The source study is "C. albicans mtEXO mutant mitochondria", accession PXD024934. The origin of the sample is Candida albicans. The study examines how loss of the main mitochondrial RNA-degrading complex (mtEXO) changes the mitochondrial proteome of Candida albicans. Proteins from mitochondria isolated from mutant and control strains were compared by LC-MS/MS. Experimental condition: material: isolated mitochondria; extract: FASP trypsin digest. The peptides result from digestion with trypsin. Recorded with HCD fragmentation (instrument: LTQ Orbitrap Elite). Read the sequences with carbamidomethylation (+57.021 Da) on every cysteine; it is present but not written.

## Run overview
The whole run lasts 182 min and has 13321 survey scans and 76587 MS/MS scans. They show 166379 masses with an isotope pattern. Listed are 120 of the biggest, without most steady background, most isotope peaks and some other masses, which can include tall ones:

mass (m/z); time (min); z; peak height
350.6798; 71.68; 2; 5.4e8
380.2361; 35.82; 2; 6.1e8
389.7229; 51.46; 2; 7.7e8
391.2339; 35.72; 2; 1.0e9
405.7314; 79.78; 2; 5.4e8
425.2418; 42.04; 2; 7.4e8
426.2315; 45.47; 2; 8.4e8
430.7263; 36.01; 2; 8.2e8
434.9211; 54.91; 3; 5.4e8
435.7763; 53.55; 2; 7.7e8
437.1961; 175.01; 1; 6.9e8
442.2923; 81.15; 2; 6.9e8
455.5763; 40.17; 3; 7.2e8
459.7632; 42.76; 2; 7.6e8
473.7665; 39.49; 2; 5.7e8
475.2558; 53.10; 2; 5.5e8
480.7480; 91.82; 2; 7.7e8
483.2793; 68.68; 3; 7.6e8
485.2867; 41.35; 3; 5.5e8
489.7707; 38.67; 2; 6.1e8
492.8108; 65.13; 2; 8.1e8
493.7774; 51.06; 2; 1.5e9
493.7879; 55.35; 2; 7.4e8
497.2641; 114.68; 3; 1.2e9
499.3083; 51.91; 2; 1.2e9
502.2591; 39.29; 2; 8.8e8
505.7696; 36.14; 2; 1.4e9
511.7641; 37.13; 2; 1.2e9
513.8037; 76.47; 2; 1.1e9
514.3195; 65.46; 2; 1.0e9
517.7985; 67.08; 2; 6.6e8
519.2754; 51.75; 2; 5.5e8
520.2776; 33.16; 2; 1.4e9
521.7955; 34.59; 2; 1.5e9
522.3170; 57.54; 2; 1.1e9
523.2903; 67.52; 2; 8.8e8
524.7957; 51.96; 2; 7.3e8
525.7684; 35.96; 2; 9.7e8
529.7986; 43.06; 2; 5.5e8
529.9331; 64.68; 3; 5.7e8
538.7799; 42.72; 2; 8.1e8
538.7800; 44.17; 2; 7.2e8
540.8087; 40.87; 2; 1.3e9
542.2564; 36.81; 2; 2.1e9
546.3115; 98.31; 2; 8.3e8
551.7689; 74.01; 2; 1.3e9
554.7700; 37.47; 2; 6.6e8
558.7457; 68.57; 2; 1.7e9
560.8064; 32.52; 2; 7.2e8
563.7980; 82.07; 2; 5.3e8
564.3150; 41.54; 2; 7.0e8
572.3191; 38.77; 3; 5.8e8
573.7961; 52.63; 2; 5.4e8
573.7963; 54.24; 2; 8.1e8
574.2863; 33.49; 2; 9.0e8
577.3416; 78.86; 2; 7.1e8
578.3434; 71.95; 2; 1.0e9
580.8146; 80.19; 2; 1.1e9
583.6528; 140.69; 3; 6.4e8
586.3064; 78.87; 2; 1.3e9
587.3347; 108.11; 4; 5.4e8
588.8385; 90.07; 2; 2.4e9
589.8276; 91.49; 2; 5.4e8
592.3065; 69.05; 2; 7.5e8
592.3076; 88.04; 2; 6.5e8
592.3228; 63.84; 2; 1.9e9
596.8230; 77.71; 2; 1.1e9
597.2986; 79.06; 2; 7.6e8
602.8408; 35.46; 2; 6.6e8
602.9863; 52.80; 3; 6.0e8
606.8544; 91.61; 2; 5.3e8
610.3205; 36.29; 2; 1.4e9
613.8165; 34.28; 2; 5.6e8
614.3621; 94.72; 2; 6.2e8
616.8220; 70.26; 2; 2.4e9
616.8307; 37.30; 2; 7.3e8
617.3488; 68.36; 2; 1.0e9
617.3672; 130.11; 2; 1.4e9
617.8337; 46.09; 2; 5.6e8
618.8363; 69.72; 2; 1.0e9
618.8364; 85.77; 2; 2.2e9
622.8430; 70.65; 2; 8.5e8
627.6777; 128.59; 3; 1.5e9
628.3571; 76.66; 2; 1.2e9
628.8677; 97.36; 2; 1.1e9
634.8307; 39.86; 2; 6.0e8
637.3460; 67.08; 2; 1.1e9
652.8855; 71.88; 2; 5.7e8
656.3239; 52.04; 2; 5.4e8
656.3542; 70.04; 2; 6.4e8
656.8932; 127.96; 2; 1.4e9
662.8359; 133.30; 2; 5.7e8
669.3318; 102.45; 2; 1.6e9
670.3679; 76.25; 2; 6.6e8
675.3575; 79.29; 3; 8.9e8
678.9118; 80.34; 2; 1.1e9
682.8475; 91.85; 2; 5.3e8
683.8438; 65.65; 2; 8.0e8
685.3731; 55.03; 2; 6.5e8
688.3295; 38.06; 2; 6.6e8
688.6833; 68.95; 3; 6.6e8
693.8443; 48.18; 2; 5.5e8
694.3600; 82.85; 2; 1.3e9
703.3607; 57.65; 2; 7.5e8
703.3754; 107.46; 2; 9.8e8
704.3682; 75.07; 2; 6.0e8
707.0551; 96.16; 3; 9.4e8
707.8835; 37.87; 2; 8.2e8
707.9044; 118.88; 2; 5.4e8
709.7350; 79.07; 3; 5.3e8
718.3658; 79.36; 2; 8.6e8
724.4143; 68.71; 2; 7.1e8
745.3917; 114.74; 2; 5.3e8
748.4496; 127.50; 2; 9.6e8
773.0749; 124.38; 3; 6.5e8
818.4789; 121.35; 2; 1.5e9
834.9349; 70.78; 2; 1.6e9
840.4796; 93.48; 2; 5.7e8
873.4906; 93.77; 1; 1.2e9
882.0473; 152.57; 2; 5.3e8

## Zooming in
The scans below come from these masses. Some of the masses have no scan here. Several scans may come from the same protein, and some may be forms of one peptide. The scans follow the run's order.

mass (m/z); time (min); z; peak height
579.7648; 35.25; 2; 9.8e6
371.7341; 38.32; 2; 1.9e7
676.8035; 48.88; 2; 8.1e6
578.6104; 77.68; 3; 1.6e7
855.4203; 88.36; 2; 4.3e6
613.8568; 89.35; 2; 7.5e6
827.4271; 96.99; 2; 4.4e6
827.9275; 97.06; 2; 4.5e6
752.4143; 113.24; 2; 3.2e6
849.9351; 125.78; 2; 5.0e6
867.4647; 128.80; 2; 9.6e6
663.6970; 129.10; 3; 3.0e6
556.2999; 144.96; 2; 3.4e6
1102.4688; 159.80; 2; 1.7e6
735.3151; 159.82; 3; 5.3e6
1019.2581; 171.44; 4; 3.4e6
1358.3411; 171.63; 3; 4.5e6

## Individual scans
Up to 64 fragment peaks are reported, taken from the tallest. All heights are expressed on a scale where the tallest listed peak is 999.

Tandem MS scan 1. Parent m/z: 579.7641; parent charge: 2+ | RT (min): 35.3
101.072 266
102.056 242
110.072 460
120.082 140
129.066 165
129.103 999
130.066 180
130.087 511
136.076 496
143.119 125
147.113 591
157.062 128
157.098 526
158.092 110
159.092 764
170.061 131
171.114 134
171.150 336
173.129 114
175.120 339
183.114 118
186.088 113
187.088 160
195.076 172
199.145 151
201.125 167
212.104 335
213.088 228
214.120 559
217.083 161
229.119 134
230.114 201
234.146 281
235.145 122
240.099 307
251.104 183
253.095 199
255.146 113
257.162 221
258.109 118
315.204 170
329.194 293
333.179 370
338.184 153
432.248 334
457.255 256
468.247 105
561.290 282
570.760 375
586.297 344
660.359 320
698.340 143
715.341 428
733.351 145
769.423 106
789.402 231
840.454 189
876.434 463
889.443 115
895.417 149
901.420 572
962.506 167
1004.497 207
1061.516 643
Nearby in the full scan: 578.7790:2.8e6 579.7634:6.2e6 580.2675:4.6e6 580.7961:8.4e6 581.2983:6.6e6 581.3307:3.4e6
Candidate: QEWEEQGPR
How sure: high
Alternatives: none in contention
Source protein: Actin-related protein 2 (ARP2, A0A1D8PTX1)
Peak assignments: 175.120 y1+, 329.194 y3+, 457.255 y4+, 586.297 y5+, 715.341 y6+, 901.420 y7+, 258.109 b2+, 158.092 y1-NH3+, 255.146 y2-NH3+, 240.099 b2-H2O+, 101.072 a1+, 230.114 a2+, 570.760 p-H2O++, 102.056 imm. E, 159.092 imm. W

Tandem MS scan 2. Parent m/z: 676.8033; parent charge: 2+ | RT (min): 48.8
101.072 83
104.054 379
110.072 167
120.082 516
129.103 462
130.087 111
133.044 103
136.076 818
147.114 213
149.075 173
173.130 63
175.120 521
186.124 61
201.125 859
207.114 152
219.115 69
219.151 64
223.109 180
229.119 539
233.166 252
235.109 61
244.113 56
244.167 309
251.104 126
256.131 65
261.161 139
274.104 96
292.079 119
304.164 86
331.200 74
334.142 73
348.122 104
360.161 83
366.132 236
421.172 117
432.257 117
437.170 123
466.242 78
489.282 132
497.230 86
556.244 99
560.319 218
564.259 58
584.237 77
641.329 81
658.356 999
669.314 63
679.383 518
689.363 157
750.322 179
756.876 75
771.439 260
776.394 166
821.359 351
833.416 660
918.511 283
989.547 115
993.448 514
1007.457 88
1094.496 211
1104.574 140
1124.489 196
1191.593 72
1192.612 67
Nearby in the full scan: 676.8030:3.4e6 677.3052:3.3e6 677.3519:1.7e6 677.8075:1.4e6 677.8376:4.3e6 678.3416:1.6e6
Candidate: DIMCGSEASQVR
How sure: high
Alternatives: none in contention
Source protein: Actin-related protein 2 (ARP2, A0A1D8PTX1)
Peak assignments: 175.120 y1+, 489.282 y4+, 560.319 y5+, 689.363 y6+, 776.394 y7+, 833.416 y8+, 993.448 y9+, 497.230 y9++, 1124.489 y10+, 229.119 b2+, 360.161 b3+, 201.125 a2+, 274.104 int(GSE), 101.072 imm. Q, 104.054 imm. M, 133.044 imm. C(cam)

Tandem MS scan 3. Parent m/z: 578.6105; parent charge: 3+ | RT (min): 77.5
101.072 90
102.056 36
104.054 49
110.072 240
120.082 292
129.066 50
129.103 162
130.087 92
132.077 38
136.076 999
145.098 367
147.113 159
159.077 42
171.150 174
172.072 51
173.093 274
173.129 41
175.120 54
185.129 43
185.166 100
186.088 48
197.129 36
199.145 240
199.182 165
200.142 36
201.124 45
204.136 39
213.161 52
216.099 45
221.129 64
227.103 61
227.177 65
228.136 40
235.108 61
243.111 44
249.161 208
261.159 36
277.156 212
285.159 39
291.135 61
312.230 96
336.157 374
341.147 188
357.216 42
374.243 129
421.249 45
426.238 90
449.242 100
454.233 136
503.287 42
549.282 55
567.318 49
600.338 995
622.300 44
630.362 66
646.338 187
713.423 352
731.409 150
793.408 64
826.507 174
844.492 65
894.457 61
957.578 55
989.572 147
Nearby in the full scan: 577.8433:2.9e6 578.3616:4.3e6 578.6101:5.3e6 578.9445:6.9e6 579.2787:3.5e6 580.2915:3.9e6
Candidate: AGTNFPDHTFPSMVGR
How sure: fairly high
Alternatives: none in contention
Source protein: Actin-related protein 2 (ARP2, A0A1D8PTX1)
Peak assignments: 175.120 y1+, 549.282 y5+, 646.338 y6+, 793.408 y7+, 894.457 y8+, 622.300 y11++, 129.066 b2+, 101.072 a2+, 104.054 imm. M, 110.072 imm. H, 120.082 imm. F

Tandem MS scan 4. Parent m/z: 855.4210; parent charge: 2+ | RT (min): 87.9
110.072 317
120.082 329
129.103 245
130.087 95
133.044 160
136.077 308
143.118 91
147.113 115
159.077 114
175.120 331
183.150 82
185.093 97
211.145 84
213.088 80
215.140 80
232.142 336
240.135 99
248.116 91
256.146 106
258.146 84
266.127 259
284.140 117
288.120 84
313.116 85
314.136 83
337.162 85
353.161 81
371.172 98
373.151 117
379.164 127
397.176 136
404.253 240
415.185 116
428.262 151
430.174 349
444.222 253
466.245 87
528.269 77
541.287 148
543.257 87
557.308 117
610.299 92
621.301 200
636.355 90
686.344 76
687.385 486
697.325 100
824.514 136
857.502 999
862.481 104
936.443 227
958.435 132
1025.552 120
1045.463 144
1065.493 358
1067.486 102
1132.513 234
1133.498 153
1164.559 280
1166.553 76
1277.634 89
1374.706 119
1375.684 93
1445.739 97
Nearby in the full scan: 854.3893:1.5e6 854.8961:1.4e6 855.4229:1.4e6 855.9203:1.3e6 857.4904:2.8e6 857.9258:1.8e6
Candidate: ETTTLVESYELPDGR
How sure: high
Alternatives: none in contention
Source protein: Actin-related protein 2 (ARP2, A0A1D8PTX1)
Peak assignments: 175.120 y1+, 232.142 y2+, 444.222 y4+, 557.308 y5+, 686.344 y6+, 936.443 y8+, 1065.493 y9+, 1164.559 y10+, 1277.634 y11+, 213.088 b2-H2O+, 314.136 b3-H2O+, 415.185 b4-H2O+, 528.269 b5-H2O+, 136.077 imm. Y

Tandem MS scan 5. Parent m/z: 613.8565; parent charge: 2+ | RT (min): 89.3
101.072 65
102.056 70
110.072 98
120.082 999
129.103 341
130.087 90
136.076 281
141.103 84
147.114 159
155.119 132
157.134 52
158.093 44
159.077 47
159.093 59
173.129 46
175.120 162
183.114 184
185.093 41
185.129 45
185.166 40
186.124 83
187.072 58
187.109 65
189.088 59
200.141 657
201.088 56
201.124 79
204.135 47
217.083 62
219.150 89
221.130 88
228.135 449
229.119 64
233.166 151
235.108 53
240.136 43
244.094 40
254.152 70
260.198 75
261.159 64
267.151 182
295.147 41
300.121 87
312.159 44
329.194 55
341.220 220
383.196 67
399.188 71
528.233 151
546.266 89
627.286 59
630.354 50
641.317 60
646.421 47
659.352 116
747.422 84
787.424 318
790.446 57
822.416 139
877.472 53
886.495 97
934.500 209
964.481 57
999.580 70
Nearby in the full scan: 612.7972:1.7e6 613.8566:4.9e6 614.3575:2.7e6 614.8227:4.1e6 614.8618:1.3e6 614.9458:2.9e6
Candidate: NILVPSDVEIK
How sure: high
Alternatives: none in contention
Source protein: Actin-related protein 2 (ARP2, A0A1D8PTX1)
Peak assignments: 147.114 y1+, 260.198 y2+, 787.424 y7+, 886.495 y8+, 999.580 y9+, 228.135 b2+, 341.220 b3+, 129.103 y1-H2O+, 130.087 y1-NH3+, 200.141 a2+, 300.121 int(PSD), 399.188 int(VPSD), 528.233 int(PSDVE), 641.317 int(PSDVEI), 102.056 imm. E

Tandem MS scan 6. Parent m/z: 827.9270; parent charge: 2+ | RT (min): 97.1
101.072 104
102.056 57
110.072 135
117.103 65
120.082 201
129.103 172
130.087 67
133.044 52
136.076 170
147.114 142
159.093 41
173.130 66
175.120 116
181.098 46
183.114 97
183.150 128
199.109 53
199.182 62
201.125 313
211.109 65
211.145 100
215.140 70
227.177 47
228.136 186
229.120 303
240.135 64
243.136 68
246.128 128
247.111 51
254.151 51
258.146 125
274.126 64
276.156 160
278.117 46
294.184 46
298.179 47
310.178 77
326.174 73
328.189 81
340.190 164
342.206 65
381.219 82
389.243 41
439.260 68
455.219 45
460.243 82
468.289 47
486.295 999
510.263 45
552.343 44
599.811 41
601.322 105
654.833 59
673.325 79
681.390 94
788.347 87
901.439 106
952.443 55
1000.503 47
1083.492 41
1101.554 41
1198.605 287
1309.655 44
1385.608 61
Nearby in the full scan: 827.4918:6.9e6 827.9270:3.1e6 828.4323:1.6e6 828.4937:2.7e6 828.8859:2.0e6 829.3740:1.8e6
Candidate: EVVQPTVIDYESFK as its M+1 isotope
How sure: high
Alternatives: none in contention
Source protein: Methylenetetrahydrofolate reductase (NAD(P)H) (CAALFM_C210460CA, Q5A5S8)
Peak assignments: 147.114 y1+, 294.184 y2+, 381.219 y3+, 510.263 y4+, 673.325 y5+, 788.347 y6+, 901.439 y7+, 1000.503 y8+, 1101.554 y9+, 1198.605 y10+, 599.811 y10++, 229.120 b2+, 328.189 b3+, 129.103 y1-H2O+, 130.087 y1-NH3+, 1309.655 y11-NH3+, 654.833 y11-H2O++, 211.109 b2-H2O+, 310.178 b3-H2O+, 102.056 a1+, 201.125 a2+, 298.179 int(PTV), 101.072 imm. Q, 120.082 imm. F, 136.076 imm. Y

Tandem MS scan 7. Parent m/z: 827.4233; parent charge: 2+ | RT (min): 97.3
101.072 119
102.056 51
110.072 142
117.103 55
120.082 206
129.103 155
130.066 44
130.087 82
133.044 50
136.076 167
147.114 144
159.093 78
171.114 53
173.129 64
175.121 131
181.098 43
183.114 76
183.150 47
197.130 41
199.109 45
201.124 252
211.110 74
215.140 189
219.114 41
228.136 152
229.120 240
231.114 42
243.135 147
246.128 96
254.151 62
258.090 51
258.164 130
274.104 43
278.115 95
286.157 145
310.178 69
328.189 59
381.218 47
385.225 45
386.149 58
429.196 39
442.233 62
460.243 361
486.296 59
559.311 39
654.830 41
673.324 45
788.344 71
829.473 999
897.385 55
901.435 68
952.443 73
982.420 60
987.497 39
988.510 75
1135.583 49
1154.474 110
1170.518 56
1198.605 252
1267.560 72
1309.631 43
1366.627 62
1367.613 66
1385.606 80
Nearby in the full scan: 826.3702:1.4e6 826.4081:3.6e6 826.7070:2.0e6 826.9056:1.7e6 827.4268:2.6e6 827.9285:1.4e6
Candidate: EVVQPTVIDYESFK
How sure: high
Alternatives: none in contention
Source protein: Methylenetetrahydrofolate reductase (NAD(P)H) (CAALFM_C210460CA, Q5A5S8)
Peak assignments: 147.114 y1+, 381.218 y3+, 673.324 y5+, 788.344 y6+, 901.435 y7+, 1198.605 y10+, 229.120 b2+, 328.189 b3+, 129.103 y1-H2O+, 130.087 y1-NH3+, 1309.631 y11-NH3+, 654.830 y11-H2O++, 211.110 b2-H2O+, 310.178 b3-H2O+, 102.056 a1+, 201.124 a2+, 101.072 imm. Q, 120.082 imm. F, 136.076 imm. Y

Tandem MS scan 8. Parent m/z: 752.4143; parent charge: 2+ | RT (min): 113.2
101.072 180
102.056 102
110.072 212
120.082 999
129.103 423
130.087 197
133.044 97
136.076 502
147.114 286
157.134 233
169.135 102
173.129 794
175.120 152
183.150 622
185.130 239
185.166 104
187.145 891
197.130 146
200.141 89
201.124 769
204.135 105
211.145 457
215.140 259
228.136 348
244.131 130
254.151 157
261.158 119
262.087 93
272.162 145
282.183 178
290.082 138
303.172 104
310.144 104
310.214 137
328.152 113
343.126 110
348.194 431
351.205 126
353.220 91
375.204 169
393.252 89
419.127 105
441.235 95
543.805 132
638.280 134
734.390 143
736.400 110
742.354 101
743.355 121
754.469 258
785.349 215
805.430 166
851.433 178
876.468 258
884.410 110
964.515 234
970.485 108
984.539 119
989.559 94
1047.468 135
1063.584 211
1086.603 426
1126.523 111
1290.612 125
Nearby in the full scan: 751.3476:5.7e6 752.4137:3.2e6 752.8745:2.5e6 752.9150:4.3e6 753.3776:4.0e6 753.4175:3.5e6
Candidate: [Acetyl]-STPIVLDQGTGFVK
How sure: fairly high
Alternatives: none in contention
Source protein: Actin-related protein 2 (ARP2, A0A1D8PTX1)
Peak assignments: 147.114 y1+, 393.252 y3+, 736.400 y7+, 851.433 y8+, 964.515 y9+, 1063.584 y10+, 328.152 b3+, 441.235 b4+, 129.103 y1-H2O+, 130.087 y1-NH3+, 310.144 b3-H2O+, 102.056 a1+, 101.072 imm. Q, 120.082 imm. F

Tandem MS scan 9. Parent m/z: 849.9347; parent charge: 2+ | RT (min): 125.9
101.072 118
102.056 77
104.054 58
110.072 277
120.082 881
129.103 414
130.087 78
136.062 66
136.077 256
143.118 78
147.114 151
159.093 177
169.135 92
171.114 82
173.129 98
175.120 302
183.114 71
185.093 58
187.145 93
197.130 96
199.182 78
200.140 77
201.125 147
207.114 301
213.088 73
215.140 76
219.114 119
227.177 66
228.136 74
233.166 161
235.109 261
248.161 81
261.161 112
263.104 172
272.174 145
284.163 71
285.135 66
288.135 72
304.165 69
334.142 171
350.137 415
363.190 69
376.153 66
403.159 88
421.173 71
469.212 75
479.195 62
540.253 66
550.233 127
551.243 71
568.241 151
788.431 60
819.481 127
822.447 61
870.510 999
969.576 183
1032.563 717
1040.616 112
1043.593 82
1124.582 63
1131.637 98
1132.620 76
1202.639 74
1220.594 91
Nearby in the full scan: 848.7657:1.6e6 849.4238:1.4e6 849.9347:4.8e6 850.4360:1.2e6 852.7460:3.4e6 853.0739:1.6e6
Candidate: FLSNEIQDYLIDTK
How sure: fairly high
Alternatives: none in contention
Source protein: Actin-related protein 4 (ARP4, Q5AC48)
Peak assignments: 147.114 y1+, 248.161 y2+, 363.190 y3+, 261.161 b2+, 129.103 y1-H2O+, 130.087 y1-NH3+, 1220.594 y10-NH3+, 233.166 a2+, 101.072 imm. Q, 102.056 imm. E, 120.082 imm. F, 136.077 imm. Y

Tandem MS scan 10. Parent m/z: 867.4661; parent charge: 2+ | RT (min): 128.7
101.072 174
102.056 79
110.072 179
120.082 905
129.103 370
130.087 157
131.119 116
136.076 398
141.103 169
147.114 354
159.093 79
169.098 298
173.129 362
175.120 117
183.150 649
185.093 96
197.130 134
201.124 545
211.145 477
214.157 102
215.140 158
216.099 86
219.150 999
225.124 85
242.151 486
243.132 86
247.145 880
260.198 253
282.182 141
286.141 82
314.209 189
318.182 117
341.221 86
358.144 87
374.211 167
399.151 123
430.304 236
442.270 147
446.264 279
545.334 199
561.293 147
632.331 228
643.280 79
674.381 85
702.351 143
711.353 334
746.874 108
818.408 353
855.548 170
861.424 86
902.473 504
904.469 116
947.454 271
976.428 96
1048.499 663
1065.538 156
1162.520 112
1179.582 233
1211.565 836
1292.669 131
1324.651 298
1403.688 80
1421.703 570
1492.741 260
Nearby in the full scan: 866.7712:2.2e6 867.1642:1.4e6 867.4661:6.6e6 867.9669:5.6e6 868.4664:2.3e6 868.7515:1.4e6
Candidate: SLLQINYPMEN[Deamidated]GIIK
How sure: high
Alternatives: none in contention
Source protein: Actin-related protein 2 (ARP2, A0A1D8PTX1)
Peak assignments: 147.114 y1+, 260.198 y2+, 430.304 y4+, 545.334 y5+, 674.381 y6+, 902.473 y8+, 1065.538 y9+, 1179.582 y10+, 1292.669 y11+, 201.124 b2+, 314.209 b3+, 442.270 b4+, 129.103 y1-H2O+, 130.087 y1-NH3+, 1048.499 y9-NH3+, 1403.688 y12-NH3+, 702.351 y12-NH3++, 173.129 a2+, 286.141 int(N[Deamidated]GI), 358.144 int(PME), 643.280 int(PMEN[Deamidated]GI), 101.072 imm. Q, 102.056 imm. E, 136.076 imm. Y

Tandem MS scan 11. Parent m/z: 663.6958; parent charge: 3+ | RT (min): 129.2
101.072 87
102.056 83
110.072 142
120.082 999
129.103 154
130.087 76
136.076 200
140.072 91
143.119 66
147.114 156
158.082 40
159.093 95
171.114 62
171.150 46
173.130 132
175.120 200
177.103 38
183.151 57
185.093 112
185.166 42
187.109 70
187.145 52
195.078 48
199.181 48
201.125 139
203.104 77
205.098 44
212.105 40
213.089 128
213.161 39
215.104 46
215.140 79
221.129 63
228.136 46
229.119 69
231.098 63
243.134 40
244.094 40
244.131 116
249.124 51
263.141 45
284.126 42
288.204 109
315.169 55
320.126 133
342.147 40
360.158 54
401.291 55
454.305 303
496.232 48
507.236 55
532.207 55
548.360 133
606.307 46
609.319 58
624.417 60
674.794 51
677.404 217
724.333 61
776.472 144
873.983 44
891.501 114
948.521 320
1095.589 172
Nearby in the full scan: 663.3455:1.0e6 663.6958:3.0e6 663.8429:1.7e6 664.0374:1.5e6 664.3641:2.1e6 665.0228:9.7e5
Candidate: SGVAVEIIHHLDDTLLEK
How sure: low
Alternatives: none in contention
Source protein: SUI1 domain-containing protein (CAALFM_C101900CA, A0A1D8PCL3), if the peptide is right
Peak assignments: 147.114 y1+, 244.131 b3+, 315.169 b4+, 129.103 y1-H2O+, 130.087 y1-NH3+, 102.056 imm. E, 110.072 imm. H

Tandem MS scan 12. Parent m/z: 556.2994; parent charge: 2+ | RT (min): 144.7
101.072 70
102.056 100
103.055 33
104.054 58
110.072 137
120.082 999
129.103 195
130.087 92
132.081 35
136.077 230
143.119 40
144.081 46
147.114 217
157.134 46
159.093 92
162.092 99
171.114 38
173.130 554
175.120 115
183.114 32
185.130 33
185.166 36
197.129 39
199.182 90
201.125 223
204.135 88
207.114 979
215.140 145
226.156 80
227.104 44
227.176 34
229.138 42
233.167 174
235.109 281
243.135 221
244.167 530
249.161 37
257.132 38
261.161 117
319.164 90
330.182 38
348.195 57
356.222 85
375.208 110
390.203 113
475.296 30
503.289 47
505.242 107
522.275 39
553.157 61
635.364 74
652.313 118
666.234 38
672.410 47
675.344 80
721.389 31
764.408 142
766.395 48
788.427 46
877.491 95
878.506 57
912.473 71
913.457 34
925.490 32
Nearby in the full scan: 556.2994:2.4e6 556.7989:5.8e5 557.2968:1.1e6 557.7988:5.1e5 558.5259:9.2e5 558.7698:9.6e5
Candidate: SFIELFMPK
How sure: high
Alternatives: none in contention
Source protein: Methylenetetrahydrofolate reductase (NAD(P)H) (CAALFM_C210460CA, Q5A5S8)
Peak assignments: 147.114 y1+, 244.167 y2+, 375.208 y3+, 522.275 y4+, 635.364 y5+, 764.408 y6+, 877.491 y7+, 235.109 b2+, 348.195 b3+, 129.103 y1-H2O+, 130.087 y1-NH3+, 226.156 y2-H2O+, 330.182 b3-H2O+, 207.114 a2+, 215.140 int(IE-CO), 233.167 int(FI-CO), 243.135 int(IE), 261.161 int(FI), 356.222 int(IEL), 390.203 int(FIE), 503.289 int(FIEL), 102.056 imm. E, 104.054 imm. M, 120.082 imm. F

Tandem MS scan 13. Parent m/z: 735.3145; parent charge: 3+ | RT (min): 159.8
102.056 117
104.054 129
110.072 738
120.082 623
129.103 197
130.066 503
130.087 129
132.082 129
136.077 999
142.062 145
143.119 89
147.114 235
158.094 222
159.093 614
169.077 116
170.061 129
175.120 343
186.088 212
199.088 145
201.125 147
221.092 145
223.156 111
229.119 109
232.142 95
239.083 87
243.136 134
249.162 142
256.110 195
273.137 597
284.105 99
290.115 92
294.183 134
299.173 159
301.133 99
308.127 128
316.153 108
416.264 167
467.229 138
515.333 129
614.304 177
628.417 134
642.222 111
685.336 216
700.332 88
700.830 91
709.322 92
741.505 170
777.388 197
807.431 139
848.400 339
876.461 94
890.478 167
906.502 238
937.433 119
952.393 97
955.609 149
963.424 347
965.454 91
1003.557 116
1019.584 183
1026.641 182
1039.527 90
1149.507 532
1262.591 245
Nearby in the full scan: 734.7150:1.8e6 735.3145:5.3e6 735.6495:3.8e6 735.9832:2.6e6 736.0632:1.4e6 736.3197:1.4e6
Candidate: NWEDMEHLWDYAFYER
How sure: high
Alternatives: none in contention
Source protein: Actin-related protein 2 (ARP2, A0A1D8PTX1)
Peak assignments: 175.120 y1+, 467.229 y3+, 614.304 y4+, 685.336 y5+, 848.400 y6+, 963.424 y7+, 1149.507 y8+, 1262.591 y9+, 700.332 y10++, 301.133 b2+, 158.094 y1-NH3+, 284.105 b2-NH3+, 273.137 a2+, 102.056 imm. E, 104.054 imm. M, 110.072 imm. H, 120.082 imm. F, 136.077 imm. Y, 159.093 imm. W, 700.830 y10++ isotope

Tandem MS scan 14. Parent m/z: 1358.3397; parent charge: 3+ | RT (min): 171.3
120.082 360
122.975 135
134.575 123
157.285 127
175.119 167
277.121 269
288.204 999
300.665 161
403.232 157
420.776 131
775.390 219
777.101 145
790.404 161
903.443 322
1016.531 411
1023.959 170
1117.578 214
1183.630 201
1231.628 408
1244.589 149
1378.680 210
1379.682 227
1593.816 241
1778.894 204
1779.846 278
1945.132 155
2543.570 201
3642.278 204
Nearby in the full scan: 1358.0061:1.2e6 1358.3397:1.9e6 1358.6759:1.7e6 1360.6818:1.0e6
Candidate: FEAPECLFQPHLVDVEQPGVGETLFNTIQSADVDIR as its M+2 isotope
How sure: fairly high
Alternatives: none in contention
Source protein: Actin-related protein 2 (ARP2, A0A1D8PTX1)
Peak assignments: 175.119 y1+, 288.204 y2+, 403.232 y3+, 775.390 y7+, 903.443 y8+, 1016.531 y9+, 1117.578 y10+, 1231.628 y11+, 1378.680 y12+, 1778.894 y16+, 277.121 b2+, 120.082 imm. F, 1379.682 y12+ isotope

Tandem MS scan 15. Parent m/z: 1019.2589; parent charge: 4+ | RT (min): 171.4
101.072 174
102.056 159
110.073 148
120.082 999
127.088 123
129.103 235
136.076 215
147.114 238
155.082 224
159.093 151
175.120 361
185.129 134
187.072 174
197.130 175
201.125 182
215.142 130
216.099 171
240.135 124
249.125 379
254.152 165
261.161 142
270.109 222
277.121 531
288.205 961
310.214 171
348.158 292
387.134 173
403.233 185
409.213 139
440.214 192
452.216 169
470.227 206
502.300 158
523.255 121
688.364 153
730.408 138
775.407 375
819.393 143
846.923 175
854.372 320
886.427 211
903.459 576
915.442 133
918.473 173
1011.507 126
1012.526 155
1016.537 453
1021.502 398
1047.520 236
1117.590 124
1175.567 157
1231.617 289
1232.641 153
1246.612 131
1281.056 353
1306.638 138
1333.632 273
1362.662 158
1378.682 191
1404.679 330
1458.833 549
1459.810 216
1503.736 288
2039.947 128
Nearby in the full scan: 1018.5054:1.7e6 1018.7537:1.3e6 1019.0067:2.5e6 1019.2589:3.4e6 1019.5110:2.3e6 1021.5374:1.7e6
Candidate: FEAPECLFQPHLVDVEQPGVGETLFNTIQSADVDIR as its M+3 isotope
How sure: fairly high
Alternatives: none in contention
Source protein: Actin-related protein 2 (ARP2, A0A1D8PTX1)
Peak assignments: 175.120 y1+, 288.205 y2+, 403.233 y3+, 502.300 y4+, 688.364 y6+, 775.407 y7+, 903.459 y8+, 1016.537 y9+, 1117.590 y10+, 1231.617 y11+, 1378.682 y12+, 277.121 b2+, 348.158 b3+, 2039.947 b17+, 1175.567 b21++, 886.427 y8-NH3+, 249.125 a2+, 127.088 int(PG-CO), 155.082 int(PG), 187.072 int(GE), 197.130 int(TL-H2O), 215.142 int(TL), 216.099 int(NT), 254.152 int(PGV), 261.161 int(LF), 387.134 int(PEC), 440.214 int(PGVGE), 101.072 imm. Q, 102.056 imm. E, 110.073 imm. H, 120.082 imm. F

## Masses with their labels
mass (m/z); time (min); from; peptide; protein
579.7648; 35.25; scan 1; QEWEEQGPR; ARP2
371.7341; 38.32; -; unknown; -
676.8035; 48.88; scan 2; DIMCGSEASQVR; ARP2
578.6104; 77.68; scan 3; AGTNFPDHTFPSMVGR; ARP2
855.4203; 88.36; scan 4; ETTTLVESYELPDGR; ARP2
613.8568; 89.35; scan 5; NILVPSDVEIK; ARP2
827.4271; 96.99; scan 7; EVVQPTVIDYESFK; Methylenetetrahydrofolate reductase (NAD(P)H) (Q5A5S8)
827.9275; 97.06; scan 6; EVVQPTVIDYESFK as its M+1 isotope; Methylenetetrahydrofolate reductase (NAD(P)H) (Q5A5S8)
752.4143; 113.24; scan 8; [Acetyl]-STPIVLDQGTGFVK; ARP2
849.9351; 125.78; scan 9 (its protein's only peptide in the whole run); FLSNEIQDYLIDTK; ARP4 (rests on one peptide)
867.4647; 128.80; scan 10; SLLQINYPMEN[Deamidated]GIIK; ARP2
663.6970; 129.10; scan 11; SGVAVEIIHHLDDTLLEK (uncertain); SUI1 domain-containing protein (A0A1D8PCL3), if the peptide is right
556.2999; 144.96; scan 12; SFIELFMPK; Methylenetetrahydrofolate reductase (NAD(P)H) (Q5A5S8)
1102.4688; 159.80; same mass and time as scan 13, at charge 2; NWEDMEHLWDYAFYER; ARP2
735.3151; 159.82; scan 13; NWEDMEHLWDYAFYER; ARP2
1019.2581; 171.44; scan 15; FEAPECLFQPHLVDVEQPGVGETLFNTIQSADVDIR as its M+3 isotope; ARP2
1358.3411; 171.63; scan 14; FEAPECLFQPHLVDVEQPGVGETLFNTIQSADVDIR as its M+2 isotope; ARP2

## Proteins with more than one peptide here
- Scans 1, 2, 3, 4, 5, 8, 10, 13, 14 and 15: 9 peptides of Actin-related protein 2 (ARP2, A0A1D8PTX1). These scans cover residues 2-15, 19-34, 43-96, 235-249, 258-293 and 375-383 of its 391 residues.
- Scans 6, 7 and 12: 2 peptides of Methylenetetrahydrofolate reductase (NAD(P)H) (CAALFM_C210460CA, Q5A5S8). These scans cover residues 509-517 and 570-583 of its 640 residues.